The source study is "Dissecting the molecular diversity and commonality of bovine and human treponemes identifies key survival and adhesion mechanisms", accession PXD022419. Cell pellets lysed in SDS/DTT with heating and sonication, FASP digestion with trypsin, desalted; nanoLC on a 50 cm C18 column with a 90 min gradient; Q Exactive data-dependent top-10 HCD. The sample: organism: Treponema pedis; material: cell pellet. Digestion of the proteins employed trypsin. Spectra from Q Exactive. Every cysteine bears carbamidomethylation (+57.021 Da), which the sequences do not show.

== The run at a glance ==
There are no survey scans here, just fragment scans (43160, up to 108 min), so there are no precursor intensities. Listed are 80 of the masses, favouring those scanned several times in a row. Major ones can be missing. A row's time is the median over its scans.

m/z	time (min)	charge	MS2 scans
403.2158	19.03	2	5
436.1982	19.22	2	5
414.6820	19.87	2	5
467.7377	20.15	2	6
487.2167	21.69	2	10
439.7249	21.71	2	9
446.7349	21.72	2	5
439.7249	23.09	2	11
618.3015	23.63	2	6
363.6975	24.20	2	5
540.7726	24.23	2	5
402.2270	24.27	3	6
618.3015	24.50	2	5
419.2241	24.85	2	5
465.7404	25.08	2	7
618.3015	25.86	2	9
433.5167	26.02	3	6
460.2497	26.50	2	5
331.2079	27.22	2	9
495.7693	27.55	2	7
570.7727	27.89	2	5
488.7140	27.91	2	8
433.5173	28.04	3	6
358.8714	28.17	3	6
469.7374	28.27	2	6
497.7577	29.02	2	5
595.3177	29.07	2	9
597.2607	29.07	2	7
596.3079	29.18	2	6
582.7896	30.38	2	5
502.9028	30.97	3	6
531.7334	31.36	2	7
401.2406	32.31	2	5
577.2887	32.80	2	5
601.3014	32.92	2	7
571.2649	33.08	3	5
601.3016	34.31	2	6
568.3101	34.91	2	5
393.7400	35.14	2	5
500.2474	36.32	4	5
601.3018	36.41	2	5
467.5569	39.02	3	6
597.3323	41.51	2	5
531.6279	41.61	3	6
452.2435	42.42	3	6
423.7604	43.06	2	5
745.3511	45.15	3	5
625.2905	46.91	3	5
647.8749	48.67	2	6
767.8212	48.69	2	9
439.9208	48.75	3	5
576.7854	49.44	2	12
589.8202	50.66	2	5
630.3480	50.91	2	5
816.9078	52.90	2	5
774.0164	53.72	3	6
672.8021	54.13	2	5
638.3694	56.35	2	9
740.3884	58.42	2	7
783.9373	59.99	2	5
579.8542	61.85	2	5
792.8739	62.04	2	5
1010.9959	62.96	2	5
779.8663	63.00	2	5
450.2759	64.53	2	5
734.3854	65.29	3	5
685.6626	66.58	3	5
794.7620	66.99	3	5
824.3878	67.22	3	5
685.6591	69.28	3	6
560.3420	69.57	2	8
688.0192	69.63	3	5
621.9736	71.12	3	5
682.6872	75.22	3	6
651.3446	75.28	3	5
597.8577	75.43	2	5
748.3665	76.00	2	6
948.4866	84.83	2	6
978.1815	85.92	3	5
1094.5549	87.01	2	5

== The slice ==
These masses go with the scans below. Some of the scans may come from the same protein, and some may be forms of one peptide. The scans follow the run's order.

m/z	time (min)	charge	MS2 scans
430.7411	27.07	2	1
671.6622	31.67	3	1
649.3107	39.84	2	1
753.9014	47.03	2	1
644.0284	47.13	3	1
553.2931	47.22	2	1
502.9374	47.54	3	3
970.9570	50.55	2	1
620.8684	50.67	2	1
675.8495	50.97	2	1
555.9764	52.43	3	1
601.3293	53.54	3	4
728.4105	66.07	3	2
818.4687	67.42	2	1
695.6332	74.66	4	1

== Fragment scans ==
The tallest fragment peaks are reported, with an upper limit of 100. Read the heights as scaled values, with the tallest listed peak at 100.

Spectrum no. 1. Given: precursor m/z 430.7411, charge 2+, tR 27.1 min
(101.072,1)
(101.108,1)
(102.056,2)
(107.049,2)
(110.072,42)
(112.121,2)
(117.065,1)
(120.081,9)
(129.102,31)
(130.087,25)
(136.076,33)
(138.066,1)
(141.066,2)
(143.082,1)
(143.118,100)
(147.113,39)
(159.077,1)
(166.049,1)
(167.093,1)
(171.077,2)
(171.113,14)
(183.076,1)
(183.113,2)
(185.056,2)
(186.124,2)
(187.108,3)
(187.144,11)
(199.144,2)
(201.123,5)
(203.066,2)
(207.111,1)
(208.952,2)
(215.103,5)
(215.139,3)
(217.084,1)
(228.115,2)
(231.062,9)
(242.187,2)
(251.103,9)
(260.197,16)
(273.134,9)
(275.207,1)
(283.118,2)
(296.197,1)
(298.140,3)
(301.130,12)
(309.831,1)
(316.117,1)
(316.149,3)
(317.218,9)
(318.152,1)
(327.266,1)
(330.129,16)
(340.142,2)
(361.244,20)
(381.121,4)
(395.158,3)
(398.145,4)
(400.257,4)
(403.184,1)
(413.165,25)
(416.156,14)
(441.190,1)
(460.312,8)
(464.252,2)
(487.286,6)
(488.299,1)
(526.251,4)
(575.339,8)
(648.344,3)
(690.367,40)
Candidates:
  AVDDVTLK (confidence 0.99)
Fragment annotation: 101.108 = immonium K | 129.102 = y(1)-18 | 130.087 = y(1)-17 | 143.118 = a(2) | 147.113 = y(1) | 171.113 = b(2) | 183.113 = internal-VT-18 | 187.108 = internal-VD-28 | 187.144 = internal-TL-28 | 201.123 = internal-VT | 203.066 = internal-DD-28 | 215.103 = internal-VD | 215.139 = internal-TL | 231.062 = internal-DD | 242.187 = y(2)-18 | 260.197 = y(2) | 298.140 = internal-DVT-18 | 316.149 = internal-DVT | 330.129 = internal-VDD | 361.244 = y(3) | 460.312 = y(4) | 575.339 = y(5) | 690.367 = y(6)

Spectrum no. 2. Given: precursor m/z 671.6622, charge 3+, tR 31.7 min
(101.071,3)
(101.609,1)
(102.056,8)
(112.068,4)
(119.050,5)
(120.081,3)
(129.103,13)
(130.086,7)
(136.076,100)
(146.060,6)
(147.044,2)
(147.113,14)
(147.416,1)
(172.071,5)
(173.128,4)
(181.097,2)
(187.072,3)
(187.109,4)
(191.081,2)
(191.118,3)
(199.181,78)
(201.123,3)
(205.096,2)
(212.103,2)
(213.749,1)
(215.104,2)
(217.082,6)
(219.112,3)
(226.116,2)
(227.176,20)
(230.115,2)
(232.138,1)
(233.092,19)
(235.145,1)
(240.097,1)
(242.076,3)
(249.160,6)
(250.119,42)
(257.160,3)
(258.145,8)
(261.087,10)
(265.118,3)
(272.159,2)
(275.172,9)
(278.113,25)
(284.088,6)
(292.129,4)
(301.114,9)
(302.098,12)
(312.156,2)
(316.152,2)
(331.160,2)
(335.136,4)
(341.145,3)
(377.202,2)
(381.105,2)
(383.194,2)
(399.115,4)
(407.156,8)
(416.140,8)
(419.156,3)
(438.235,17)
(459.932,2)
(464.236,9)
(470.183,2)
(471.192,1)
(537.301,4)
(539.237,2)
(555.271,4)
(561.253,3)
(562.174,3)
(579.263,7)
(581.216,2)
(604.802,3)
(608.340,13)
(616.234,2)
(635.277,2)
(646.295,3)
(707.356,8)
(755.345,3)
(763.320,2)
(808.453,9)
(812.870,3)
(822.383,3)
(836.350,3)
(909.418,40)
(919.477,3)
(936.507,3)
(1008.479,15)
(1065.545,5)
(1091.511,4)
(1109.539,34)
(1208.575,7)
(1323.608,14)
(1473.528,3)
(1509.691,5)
Candidates:
  IIYNGEDVTVSDKDSTEK (confidence 0.99)
Fragment annotation: 102.056 = immonium E | 129.103 = y(1)-18 | 130.086 = y(1)-17 | 136.076 = immonium Y | 147.113 = y(1) | 172.071 = internal-NG | 173.128 = internal-VT-28 | 187.072 = internal-GE | 187.109 = internal-VS | 199.181 = a(2) | 201.123 = internal-VT | 215.104 = internal-DV | 227.176 = b(2) | 250.119 = internal-YN-28 | 258.145 = y(2)-18 | 278.113 = internal-YN | 284.088 = internal-GED-18 | 301.114 = internal-NGE | 302.098 = internal-GED | 316.152 = internal-DVT | 331.160 = internal-SDK | 335.136 = internal-YNG | 377.202 = y(3) | 416.140 = internal-NGED | 464.236 = y(4) | 555.271 = y(10)^2+ | 561.253 = y(5)-18 | 579.263 = y(5) | 604.802 = y(11)^2+ | 707.356 = y(6) | 755.345 = y(14)^2+ | 822.383 = y(7) | 909.418 = y(8) | 1008.479 = y(9) | 1091.511 = y(10)-18 | 1109.539 = y(10) | 1323.608 = y(12) | 1509.691 = y(14)

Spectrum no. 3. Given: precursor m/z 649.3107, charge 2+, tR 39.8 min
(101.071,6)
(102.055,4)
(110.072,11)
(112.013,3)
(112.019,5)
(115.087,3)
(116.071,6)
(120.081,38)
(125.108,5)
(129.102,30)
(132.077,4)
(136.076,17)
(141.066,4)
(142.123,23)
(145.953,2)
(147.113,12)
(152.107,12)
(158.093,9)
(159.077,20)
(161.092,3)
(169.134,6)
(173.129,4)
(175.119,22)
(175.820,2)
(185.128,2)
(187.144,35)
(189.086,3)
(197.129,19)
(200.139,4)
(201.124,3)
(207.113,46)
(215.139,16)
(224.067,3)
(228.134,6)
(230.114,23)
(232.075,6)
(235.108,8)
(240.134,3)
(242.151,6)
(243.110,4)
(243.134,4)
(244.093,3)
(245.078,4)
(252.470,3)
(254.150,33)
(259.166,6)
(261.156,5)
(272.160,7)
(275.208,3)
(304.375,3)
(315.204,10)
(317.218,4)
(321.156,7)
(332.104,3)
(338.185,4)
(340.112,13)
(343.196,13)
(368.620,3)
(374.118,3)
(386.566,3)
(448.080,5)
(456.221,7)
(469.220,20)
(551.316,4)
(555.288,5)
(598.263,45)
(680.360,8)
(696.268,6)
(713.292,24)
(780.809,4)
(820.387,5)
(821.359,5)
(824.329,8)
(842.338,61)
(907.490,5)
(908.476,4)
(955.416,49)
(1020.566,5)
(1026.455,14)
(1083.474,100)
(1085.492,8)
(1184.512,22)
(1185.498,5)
Candidates:
  LTGALEDEMYR (confidence 0.99)
Fragment annotation: 102.055 = immonium E | 136.076 = immonium Y | 141.066 = internal-TG-18 | 158.093 = y(1)-17 | 159.077 = internal-TG | 175.119 = y(1) | 185.128 = internal-AL | 187.144 = a(2) | 197.129 = b(2)-18 | 215.139 = b(2) | 230.114 = internal-TGA | 242.151 = internal-GAL | 243.134 = internal-LE | 245.078 = internal-ED | 254.150 = b(3)-18 | 272.160 = b(3) | 315.204 = a(4) | 321.156 = y(2)-17 | 338.185 = y(2) | 343.196 = b(4) | 374.118 = internal-EDE | 469.220 = y(3) | 598.263 = y(4) | 696.268 = y(5)-17 | 713.292 = y(5) | 824.329 = y(6)-18 | 842.338 = y(6) | 955.416 = y(7) | 1026.455 = y(8) | 1083.474 = y(9) | 1184.512 = y(10)

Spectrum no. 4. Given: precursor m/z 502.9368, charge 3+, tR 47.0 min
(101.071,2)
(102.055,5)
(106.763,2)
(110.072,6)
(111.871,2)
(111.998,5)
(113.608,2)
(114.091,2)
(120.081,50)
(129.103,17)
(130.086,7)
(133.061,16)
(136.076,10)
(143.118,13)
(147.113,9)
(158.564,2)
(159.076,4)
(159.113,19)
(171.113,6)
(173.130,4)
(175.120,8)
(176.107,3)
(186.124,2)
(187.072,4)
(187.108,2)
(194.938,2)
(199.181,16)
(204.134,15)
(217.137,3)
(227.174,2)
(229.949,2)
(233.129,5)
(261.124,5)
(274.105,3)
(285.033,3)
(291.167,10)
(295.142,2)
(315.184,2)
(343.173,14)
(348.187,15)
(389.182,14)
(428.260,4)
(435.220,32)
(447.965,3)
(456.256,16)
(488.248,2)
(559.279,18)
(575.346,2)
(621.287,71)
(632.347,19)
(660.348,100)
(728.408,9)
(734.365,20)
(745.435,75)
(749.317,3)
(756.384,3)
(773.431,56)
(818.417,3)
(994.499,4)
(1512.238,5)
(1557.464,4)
Candidates:
  RGEIFGLIGESGSGK (confidence 0.99)
Fragment annotation: 102.055 = immonium E | 120.081 = immonium F | 129.103 = y(1)-18 | 130.086 = y(1)-17 | 143.118 = internal-GL-28 | 147.113 = y(1) | 159.076 = internal-GE-28 | 171.113 = internal-GL | 186.124 = y(2)-18 | 187.072 = internal-GE | 187.108 = y(2)-17 | 199.181 = internal-LI-28 | 204.134 = y(2) | 227.174 = internal-LI | 274.105 = internal-GES | 291.167 = y(3) | 343.173 = b(3) | 348.187 = y(4) | 428.260 = a(4) | 435.220 = y(5) | 456.256 = b(4) | 621.287 = y(7) | 632.347 = a(6) | 660.348 = b(6) | 734.365 = y(8) | 745.435 = a(7) | 773.431 = b(7)

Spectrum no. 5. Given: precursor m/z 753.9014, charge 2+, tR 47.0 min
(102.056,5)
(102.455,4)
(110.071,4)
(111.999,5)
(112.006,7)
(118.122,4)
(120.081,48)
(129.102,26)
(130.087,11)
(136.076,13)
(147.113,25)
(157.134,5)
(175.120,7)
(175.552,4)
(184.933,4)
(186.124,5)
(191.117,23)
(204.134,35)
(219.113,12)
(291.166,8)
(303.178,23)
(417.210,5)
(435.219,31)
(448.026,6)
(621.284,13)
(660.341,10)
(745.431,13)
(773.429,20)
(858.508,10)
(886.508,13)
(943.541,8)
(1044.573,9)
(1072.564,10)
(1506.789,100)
The same neutral mass as scan 4, in a different charge state and at about the same time. Recurring here: scan 4's b(6), b(7), y(1), y(2), y(3), y(5) and y(7).
Candidates:
  RGEIFGLIGESGSGK (confidence 0.99)
Fragment annotation: 102.056 = immonium E | 120.081 = immonium F | 129.102 = y(1)-18 | 130.087 = y(1)-17 | 147.113 = y(1) | 186.124 = y(2)-18 | 204.134 = y(2) | 291.166 = y(3) | 417.210 = y(5)-18 | 435.219 = y(5) | 621.284 = y(7) | 660.341 = b(6) | 745.431 = a(7) | 773.429 = b(7) | 886.508 = b(8) | 943.541 = b(9) | 1072.564 = b(10) | 1506.789 = p

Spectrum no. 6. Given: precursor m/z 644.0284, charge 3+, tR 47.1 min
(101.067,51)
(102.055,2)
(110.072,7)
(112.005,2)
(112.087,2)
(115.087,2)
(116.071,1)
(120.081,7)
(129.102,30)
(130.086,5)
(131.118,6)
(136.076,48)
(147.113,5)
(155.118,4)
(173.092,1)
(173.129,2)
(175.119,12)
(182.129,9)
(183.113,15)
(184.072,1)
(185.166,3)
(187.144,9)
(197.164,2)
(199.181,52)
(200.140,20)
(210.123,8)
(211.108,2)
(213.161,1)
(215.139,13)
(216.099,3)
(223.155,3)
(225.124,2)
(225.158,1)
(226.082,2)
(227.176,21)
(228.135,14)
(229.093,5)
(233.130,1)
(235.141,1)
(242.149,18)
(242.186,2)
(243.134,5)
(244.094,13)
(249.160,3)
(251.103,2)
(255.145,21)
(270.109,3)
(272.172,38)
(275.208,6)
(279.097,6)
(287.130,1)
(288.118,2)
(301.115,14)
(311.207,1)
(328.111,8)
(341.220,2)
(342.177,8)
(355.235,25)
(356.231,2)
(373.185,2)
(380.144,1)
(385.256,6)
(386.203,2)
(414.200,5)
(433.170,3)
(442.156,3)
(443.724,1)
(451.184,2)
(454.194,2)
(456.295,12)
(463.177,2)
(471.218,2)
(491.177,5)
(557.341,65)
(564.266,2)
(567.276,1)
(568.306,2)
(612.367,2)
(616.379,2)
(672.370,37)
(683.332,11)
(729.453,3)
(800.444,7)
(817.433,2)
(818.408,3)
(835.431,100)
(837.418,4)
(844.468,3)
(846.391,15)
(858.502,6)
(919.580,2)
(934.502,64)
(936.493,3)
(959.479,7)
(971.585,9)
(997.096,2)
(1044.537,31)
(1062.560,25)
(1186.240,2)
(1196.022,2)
Candidates:
  KINPDDYILELNNIKK (confidence 0.90)
Fragment annotation: 102.055 = immonium E | 129.102 = y(1)-18 | 130.086 = y(1)-17 | 136.076 = immonium Y | 147.113 = y(1) | 225.158 = b(2)-17 | 242.186 = b(2) | 275.208 = y(2) | 342.177 = b(6)^2+ | 356.231 = b(3) | 568.306 = b(5) | 616.379 = y(5) | 683.332 = b(6) | 729.453 = y(6) | 846.391 = b(7) | 858.502 = y(7) | 959.479 = b(8) | 971.585 = y(8)

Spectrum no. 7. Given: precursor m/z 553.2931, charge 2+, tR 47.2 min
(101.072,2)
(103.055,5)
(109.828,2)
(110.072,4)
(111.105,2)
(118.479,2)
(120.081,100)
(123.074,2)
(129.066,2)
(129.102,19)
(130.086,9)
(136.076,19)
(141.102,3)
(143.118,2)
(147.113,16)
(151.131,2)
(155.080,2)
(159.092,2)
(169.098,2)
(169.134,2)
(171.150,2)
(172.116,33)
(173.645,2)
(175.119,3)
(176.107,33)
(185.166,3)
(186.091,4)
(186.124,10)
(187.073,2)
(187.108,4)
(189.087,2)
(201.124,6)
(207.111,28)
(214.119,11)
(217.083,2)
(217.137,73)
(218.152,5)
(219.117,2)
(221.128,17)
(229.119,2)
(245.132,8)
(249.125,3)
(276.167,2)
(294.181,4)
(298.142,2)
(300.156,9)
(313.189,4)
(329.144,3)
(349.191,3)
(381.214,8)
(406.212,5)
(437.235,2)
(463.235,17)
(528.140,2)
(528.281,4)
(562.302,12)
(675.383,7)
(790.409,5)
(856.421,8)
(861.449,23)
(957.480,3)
Candidates:
  MIADIVGGMAK (confidence 0.99)
Fragment annotation: 129.102 = y(1)-18 | 130.086 = y(1)-17 | 147.113 = y(1) | 201.124 = y(2)-17 | 214.119 = internal-VGG | 217.137 = a(2) | 218.152 = y(2) | 245.132 = b(2) | 300.156 = internal-IAD | 349.191 = y(3) | 406.212 = y(4) | 463.235 = y(5) | 562.302 = y(6) | 675.383 = y(7) | 790.409 = y(8) | 861.449 = y(9)

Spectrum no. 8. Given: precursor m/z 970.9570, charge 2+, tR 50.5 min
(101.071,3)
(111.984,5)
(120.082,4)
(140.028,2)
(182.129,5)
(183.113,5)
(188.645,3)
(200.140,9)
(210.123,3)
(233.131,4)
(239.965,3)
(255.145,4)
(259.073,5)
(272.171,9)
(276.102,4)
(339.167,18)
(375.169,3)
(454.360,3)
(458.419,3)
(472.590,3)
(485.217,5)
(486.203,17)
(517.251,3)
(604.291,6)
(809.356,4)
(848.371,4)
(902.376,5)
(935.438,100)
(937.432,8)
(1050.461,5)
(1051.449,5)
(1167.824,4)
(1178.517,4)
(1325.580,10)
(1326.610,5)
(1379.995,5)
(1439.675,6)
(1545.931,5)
Candidates:
  QVQM[+15.9949]IFQDPYASMNPR (confidence 0.90)
Fragment annotation: 101.071 = a(1) | 120.082 = immonium F | 200.140 = a(2) | 210.123 = b(2)-18 | 255.145 = y(2)-17 | 272.171 = y(2) | 276.102 = internal-QM[+15.9949] | 339.167 = b(3)-17 | 375.169 = internal-VQM[+15.9949] | 485.217 = b(4)-18 | 486.203 = b(4)-17 | 517.251 = y(4) | 604.291 = y(5) | 848.371 = y(14)-18^2+ | 935.438 = y(8) | 1050.461 = y(9) | 1178.517 = y(10) | 1325.580 = y(11)

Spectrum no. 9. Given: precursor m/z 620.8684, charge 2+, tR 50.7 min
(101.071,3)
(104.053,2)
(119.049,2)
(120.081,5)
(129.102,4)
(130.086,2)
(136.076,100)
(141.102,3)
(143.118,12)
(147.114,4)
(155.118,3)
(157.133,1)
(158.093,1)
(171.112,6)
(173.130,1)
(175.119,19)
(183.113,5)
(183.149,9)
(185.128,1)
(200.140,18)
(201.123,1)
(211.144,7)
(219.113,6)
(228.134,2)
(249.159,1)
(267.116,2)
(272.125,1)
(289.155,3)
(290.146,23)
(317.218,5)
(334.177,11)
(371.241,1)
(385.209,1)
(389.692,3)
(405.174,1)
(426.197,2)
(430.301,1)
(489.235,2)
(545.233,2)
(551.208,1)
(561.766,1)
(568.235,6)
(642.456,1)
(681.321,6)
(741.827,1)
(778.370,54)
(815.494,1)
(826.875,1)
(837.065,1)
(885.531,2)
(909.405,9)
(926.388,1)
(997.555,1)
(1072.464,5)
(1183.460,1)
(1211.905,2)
Candidates:
  NIQAGDVLIGLK (confidence 0.90)
Fragment annotation: 101.071 = immonium Q | 129.102 = y(1)-18 | 130.086 = y(1)-17 | 147.114 = y(1) | 200.140 = a(2) | 228.134 = b(2) | 317.218 = y(3) | 430.301 = y(4) | 642.456 = y(6) | 681.321 = b(7)-17 | 885.531 = y(9)
Further peaks fit a co-eluting peptide: GLYMPLYDDR, 2+, precursor 621.80. Ions: 171.112 = b(2) | 175.119 = y(1) | 290.146 = y(2) | 334.177 = b(3) | 405.174 = y(3) | 568.235 = y(4) | 778.370 = y(6)

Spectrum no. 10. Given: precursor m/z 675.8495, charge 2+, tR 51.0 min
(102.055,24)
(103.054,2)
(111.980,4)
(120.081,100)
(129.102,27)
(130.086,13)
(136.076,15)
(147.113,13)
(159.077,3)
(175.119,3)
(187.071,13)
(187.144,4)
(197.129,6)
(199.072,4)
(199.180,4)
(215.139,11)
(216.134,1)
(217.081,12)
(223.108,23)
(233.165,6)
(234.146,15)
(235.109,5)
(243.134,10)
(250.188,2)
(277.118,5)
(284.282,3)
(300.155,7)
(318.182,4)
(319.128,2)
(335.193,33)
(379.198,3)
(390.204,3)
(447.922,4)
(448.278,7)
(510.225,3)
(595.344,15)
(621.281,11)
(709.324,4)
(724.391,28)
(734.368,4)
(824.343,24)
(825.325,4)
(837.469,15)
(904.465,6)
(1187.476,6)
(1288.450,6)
Against scan 4, this peptide measures about 156.10 Da lighter. The peaks in common include that scan's y(1), y(7) and y(8). Shifted by that mass: that scan's b(3) to 187.071 (b(2) here), b(4) to 300.155 (b(3) here).
Candidates:
  GEIFGLIGESGSGK (confidence 0.85)
Fragment annotation: 102.055 = immonium E | 120.081 = immonium F | 129.102 = y(1)-18 | 130.086 = y(1)-17 | 147.113 = y(1) | 159.077 = a(2) | 187.071 = b(2) | 300.155 = b(3) | 318.182 = internal-IFG | 390.204 = internal-EIF | 621.281 = y(7) | 734.368 = y(8) | 904.465 = y(10)
Further peaks fit a co-eluting peptide: KSYGSGEDFSELEFITSK, 3+, precursor 675.32. Ions: 216.134 = b(2) | 234.146 = y(2) | 335.193 = y(3) | 379.198 = b(3) | 448.278 = y(4) | 595.344 = y(5) | 724.391 = y(6) | 824.343 = b(8) | 837.469 = y(7) | 1187.476 = b(11)

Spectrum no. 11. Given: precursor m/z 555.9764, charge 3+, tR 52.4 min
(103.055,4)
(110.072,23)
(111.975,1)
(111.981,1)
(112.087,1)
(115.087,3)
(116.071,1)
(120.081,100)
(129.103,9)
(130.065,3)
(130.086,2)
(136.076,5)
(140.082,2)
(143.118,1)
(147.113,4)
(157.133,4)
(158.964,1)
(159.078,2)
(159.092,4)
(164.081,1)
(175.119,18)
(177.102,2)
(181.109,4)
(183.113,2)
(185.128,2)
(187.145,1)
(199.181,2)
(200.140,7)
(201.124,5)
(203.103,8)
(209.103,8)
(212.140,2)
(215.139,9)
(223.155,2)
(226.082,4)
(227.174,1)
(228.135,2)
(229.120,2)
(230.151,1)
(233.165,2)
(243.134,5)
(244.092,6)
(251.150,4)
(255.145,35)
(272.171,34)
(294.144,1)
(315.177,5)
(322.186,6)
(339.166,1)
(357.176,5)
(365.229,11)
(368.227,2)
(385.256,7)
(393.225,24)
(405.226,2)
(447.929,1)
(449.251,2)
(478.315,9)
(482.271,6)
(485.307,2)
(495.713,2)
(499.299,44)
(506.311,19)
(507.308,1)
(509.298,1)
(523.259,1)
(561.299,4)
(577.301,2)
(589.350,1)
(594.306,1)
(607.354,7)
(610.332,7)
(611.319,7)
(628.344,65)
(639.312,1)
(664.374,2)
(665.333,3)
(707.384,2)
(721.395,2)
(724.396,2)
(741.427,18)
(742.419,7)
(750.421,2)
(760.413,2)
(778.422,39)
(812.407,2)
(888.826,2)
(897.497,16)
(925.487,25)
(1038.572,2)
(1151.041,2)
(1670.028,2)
Candidates:
  ALAHITGGGFLENIPR (confidence 0.99)
Fragment annotation: 110.072 = immonium H | 112.087 = immonium R-17 | 120.081 = immonium F | 157.133 = a(2) | 159.078 = internal-TG | 175.119 = y(1) | 181.109 = internal-AH-28 | 185.128 = b(2) | 187.145 = internal-IT-28 | 200.140 = internal-NI-28 | 209.103 = internal-AH | 215.139 = internal-IT | 223.155 = internal-HI-28 | 226.082 = internal-EN-18 | 228.135 = internal-NI | 243.134 = internal-LE | 244.092 = internal-EN | 251.150 = internal-HI | 255.145 = y(2)-17 | 272.171 = y(2) | 322.186 = internal-LAH | 339.166 = internal-LEN-18 | 357.176 = internal-LEN | 365.229 = a(4) | 368.227 = y(3)-17 | 385.256 = y(3) | 393.225 = b(4) | 478.315 = a(5) | 482.271 = y(4)-17 | 499.299 = y(4) | 506.311 = b(5) | 589.350 = b(6)-18 | 607.354 = b(6) | 610.332 = y(5)-18 | 611.319 = y(5)-17 | 628.344 = y(5) | 664.374 = b(7) | 721.395 = b(8) | 724.396 = y(6)-17 | 741.427 = y(6) | 750.421 = a(9) | 760.413 = b(9)-18 | 778.422 = b(9) | 897.497 = a(10) | 925.487 = b(10) | 1038.572 = b(11)

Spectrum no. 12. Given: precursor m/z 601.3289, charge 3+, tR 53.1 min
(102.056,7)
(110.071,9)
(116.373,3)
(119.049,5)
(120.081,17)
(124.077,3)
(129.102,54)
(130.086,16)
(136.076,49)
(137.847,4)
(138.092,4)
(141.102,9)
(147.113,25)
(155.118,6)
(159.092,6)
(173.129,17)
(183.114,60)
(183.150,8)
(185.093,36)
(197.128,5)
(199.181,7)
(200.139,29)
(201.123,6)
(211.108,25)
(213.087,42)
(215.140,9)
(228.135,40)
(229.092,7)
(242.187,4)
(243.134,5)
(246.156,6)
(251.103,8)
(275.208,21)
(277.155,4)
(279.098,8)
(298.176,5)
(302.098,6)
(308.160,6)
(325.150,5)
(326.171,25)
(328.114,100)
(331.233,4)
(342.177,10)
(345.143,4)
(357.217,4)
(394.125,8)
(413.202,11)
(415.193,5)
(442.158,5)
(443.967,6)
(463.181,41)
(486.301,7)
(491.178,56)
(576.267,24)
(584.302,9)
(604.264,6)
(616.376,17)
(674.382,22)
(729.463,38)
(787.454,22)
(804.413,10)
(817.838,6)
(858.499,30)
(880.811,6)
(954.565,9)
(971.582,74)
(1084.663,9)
Against scan 6, this peptide measures about 128.10 Da lighter. Shared peaks include that scan's y(1), y(2), y(5), y(6), y(7) and y(8). Moved by the same mass: scan 6's b(3) to 228.135 (b(2) here).
Candidates:
  INPDDYILELNNIKK (confidence 0.99)
Fragment annotation: 102.056 = immonium E | 129.102 = y(1)-18 | 130.086 = y(1)-17 | 136.076 = immonium Y | 147.113 = y(1) | 200.139 = a(2) | 211.108 = b(2)-17 | 228.135 = b(2) | 275.208 = y(2) | 308.160 = b(3)-17 | 328.114 = internal-PDD | 342.177 = internal-LNN | 394.125 = internal-DDY | 442.158 = internal-NPDD | 486.301 = y(8)^2+ | 491.178 = internal-PDDY | 604.264 = internal-PDDYI | 616.376 = y(5) | 729.463 = y(6) | 858.499 = y(7) | 954.565 = y(8)-17 | 971.582 = y(8) | 1084.663 = y(9)

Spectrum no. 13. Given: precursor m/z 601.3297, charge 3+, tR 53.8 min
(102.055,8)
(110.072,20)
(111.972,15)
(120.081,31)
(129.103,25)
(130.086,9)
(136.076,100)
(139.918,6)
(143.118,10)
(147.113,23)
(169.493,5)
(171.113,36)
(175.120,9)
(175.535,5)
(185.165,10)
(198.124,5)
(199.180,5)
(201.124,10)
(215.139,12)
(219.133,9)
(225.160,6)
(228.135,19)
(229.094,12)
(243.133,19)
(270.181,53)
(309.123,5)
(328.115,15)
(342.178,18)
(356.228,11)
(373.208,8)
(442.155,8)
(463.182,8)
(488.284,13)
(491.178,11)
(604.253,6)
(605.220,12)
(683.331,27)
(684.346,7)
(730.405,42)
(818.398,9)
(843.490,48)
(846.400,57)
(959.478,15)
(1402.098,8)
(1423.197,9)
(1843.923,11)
Against scan 6, this peptide measures about 128.10 Da lighter. Shared peaks include scan 6's b(3), b(6), b(7), b(8) and y(1). Moved by the same mass: scan 6's y(5) to 488.284 (y(4) here), y(7) to 730.405 (y(6) here), y(8) to 843.490 (y(7) here).
Candidates:
  KINPDDYILELNNIK (confidence 0.99)
Fragment annotation: 102.055 = immonium E | 129.103 = y(1)-18 | 130.086 = y(1)-17 | 136.076 = immonium Y | 147.113 = y(1) | 215.139 = internal-LE-28 | 225.160 = b(2)-17 | 228.135 = internal-IN | 229.094 = internal-NN | 243.133 = internal-LE | 328.115 = internal-PDD | 342.178 = internal-LNN | 356.228 = b(3) | 442.155 = internal-NPDD | 488.284 = y(4) | 491.178 = internal-PDDY | 683.331 = b(6) | 730.405 = y(6) | 818.398 = a(7) | 843.490 = y(7) | 846.400 = b(7) | 959.478 = b(8)

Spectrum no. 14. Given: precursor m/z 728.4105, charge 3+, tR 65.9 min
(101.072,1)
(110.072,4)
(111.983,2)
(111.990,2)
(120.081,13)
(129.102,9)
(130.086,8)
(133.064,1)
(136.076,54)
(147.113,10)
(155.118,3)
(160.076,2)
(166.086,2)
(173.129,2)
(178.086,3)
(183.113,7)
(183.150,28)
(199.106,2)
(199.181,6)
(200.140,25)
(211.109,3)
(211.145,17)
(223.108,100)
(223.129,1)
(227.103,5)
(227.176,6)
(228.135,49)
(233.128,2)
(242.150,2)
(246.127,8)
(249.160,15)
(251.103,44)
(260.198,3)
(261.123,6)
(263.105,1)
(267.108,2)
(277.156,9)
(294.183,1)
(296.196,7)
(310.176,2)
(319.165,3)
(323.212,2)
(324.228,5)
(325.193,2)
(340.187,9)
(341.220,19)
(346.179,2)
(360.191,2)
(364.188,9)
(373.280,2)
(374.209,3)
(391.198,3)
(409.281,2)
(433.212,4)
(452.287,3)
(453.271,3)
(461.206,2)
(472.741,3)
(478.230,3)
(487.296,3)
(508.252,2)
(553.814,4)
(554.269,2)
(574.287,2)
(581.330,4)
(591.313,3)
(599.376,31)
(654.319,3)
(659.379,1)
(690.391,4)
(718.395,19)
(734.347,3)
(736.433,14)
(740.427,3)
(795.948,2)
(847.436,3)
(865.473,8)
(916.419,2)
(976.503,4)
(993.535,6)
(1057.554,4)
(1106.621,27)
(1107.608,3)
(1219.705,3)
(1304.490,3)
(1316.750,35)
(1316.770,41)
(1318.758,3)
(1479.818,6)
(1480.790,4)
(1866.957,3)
Candidates:
  SYLNIIYPILQEHPEIIK (confidence 0.99)
Fragment annotation: 101.072 = immonium Q | 110.072 = immonium H | 129.102 = y(1)-18 | 130.086 = y(1)-17 | 136.076 = immonium Y | 147.113 = y(1) | 183.150 = internal-PI-28 | 199.106 = internal-PE-28 | 199.181 = internal-II-28 | 200.140 = internal-LN-28 | 211.145 = internal-PI | 223.108 = a(2) | 227.103 = internal-PE | 227.176 = internal-II | 228.135 = internal-LN | 233.128 = internal-YP-28 | 242.150 = internal-LQ | 249.160 = internal-YL-28 | 251.103 = b(2) | 260.198 = y(2) | 261.123 = internal-YP | 267.108 = internal-EH | 277.156 = internal-YL | 324.228 = internal-PIL | 340.187 = internal-PEI | 341.220 = internal-LNI | 346.179 = b(3)-18 | 364.188 = b(3) | 373.280 = y(3) | 374.209 = internal-IYP | 391.198 = internal-YLN | 452.287 = internal-PILQ | 453.271 = internal-PEII | 461.206 = b(4)-17 | 478.230 = b(4) | 508.252 = internal-LQEH | 553.814 = y(9)^2+ | 574.287 = b(5)-17 | 581.330 = internal-PILQE | 591.313 = b(5) | 599.376 = y(5) | 736.433 = y(6) | 865.473 = y(7) | 976.503 = y(8)-17 | 993.535 = y(8) | 1106.621 = y(9) | 1219.705 = y(10) | 1316.750 = y(11) | 1318.758 = b(11) | 1479.818 = y(12)

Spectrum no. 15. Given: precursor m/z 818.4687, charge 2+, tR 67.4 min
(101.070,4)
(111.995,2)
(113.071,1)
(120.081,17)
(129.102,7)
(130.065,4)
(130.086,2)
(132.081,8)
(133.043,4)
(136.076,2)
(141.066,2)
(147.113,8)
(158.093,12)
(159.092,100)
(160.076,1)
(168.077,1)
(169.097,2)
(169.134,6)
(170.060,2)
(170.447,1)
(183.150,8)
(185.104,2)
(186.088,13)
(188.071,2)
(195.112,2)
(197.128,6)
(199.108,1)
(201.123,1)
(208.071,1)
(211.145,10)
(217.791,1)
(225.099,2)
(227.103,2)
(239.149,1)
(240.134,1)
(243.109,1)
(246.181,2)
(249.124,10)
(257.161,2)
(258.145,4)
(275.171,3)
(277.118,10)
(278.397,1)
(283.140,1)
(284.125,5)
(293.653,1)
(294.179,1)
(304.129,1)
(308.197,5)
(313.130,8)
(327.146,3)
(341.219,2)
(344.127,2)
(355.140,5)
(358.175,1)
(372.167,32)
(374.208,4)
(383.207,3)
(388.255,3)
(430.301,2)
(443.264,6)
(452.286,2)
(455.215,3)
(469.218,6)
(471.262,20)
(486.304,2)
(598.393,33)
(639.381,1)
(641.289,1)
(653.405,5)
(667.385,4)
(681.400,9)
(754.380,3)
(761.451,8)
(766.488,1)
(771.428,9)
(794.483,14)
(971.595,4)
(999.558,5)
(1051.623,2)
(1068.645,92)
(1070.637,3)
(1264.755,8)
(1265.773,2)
Candidates:
  NAWPVPPLYPLIQK (confidence 0.99)
Fragment annotation: 101.070 = immonium Q | 129.102 = y(1)-18 | 130.086 = y(1)-17 | 136.076 = immonium Y | 147.113 = y(1) | 158.093 = a(2) | 159.092 = immonium W | 168.077 = b(2)-18 | 169.134 = internal-PV-28 | 183.150 = internal-PL-28 | 186.088 = b(2) | 195.112 = internal-PP | 197.128 = internal-PV | 211.145 = internal-PL | 257.161 = y(2)-18 | 258.145 = y(2)-17 | 275.171 = y(2) | 294.179 = internal-PVP | 308.197 = internal-PPL | 355.140 = b(3)-17 | 372.167 = b(3) | 374.208 = internal-PLY | 383.207 = internal-WPV | 388.255 = y(3) | 452.286 = internal-PLIQ | 469.218 = b(4) | 471.262 = internal-PPLY | 486.304 = y(8)^2+ | 598.393 = y(5) | 667.385 = internal-PVPPLY | 681.400 = internal-PPLYPL | 761.451 = y(6) | 971.595 = y(8) | 1051.623 = y(9)-17 | 1068.645 = y(9) | 1264.755 = y(11)

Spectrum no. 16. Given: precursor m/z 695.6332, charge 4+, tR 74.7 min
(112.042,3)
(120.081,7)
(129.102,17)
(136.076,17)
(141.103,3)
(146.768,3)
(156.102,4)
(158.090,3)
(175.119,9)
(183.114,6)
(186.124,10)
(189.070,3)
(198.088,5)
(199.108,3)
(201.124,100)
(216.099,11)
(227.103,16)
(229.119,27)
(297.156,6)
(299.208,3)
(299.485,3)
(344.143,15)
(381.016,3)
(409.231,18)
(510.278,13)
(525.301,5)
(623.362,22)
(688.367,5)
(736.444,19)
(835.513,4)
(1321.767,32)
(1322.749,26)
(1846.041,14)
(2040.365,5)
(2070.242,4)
Candidates:
  DIDLNTVYPELGKPLFEVLLTPHR (confidence 0.90)
Fragment annotation: 120.081 = immonium F | 136.076 = immonium Y | 158.090 = y(1)-17 | 175.119 = y(1) | 186.124 = internal-GK | 198.088 = internal-NT-18 | 199.108 = internal-TP | 201.124 = a(2) | 216.099 = internal-NT | 227.103 = internal-PE | 229.119 = b(2) | 299.208 = internal-LGK | 344.143 = b(3) | 409.231 = y(3) | 510.278 = y(4) | 525.301 = internal-PELGK | 623.362 = y(5) | 736.444 = y(6) | 835.513 = y(7) | 1321.767 = y(11) | 1846.041 = y(16)

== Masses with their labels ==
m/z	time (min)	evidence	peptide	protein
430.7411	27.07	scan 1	AVDDVTLK	Oligopeptide/dipeptide ABC transporter ATP-binding protein (S5ZQP8)
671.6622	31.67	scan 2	IIYNGEDVTVSDKDSTEK	Oligopeptide/dipeptide ABC transporter ATP-binding protein (S5ZQP8)
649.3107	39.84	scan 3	LTGALEDEMYR	purM
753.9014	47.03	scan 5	RGEIFGLIGESGSGK	Oligopeptide/dipeptide ABC transporter ATP-binding protein (S5ZQP8)
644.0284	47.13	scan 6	KINPDDYILELNNIKK	Oligopeptide/dipeptide ABC transporter ATP-binding protein (S5ZQP8)
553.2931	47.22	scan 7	MIADIVGGMAK	purM
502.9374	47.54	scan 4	RGEIFGLIGESGSGK	Oligopeptide/dipeptide ABC transporter ATP-binding protein (S5ZQP8)
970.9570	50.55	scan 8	QVQM[+15.9949]IFQDPYASMNPR	Oligopeptide/dipeptide ABC transporter ATP-binding protein (S5ZQP8)
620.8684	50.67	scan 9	NIQAGDVLIGLK	purM
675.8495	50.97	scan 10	GEIFGLIGESGSGK	Oligopeptide/dipeptide ABC transporter ATP-binding protein (S5ZQP8)
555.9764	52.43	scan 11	ALAHITGGGFLENIPR	purM
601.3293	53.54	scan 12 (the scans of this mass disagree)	INPDDYILELNNIKK	Oligopeptide/dipeptide ABC transporter ATP-binding protein (S5ZQP8)
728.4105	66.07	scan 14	SYLNIIYPILQEHPEIIK	purM
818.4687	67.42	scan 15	NAWPVPPLYPLIQK	purM
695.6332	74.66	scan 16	DIDLNTVYPELGKPLFEVLLTPHR	purM

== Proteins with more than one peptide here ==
- Scans 1, 2, 4, 5, 6, 8, 10, 12 and 13: 8 peptides of Oligopeptide/dipeptide ABC transporter ATP-binding protein (TPE_2510, S5ZQP8, Treponema pedis). These scans cover residues 7-22, 44-51, 54-68, 86-103 and 107-122 of its 348 residues.
- Scans 3, 7, 9, 11, 14, 15 and 16: 7 peptides of Phosphoribosylformylglycinamidine cyclo-ligase (purM, S5ZPE2, Treponema pedis). These scans cover residues 122-132, 178-189, 207-264 and 277-301 of its 350 residues.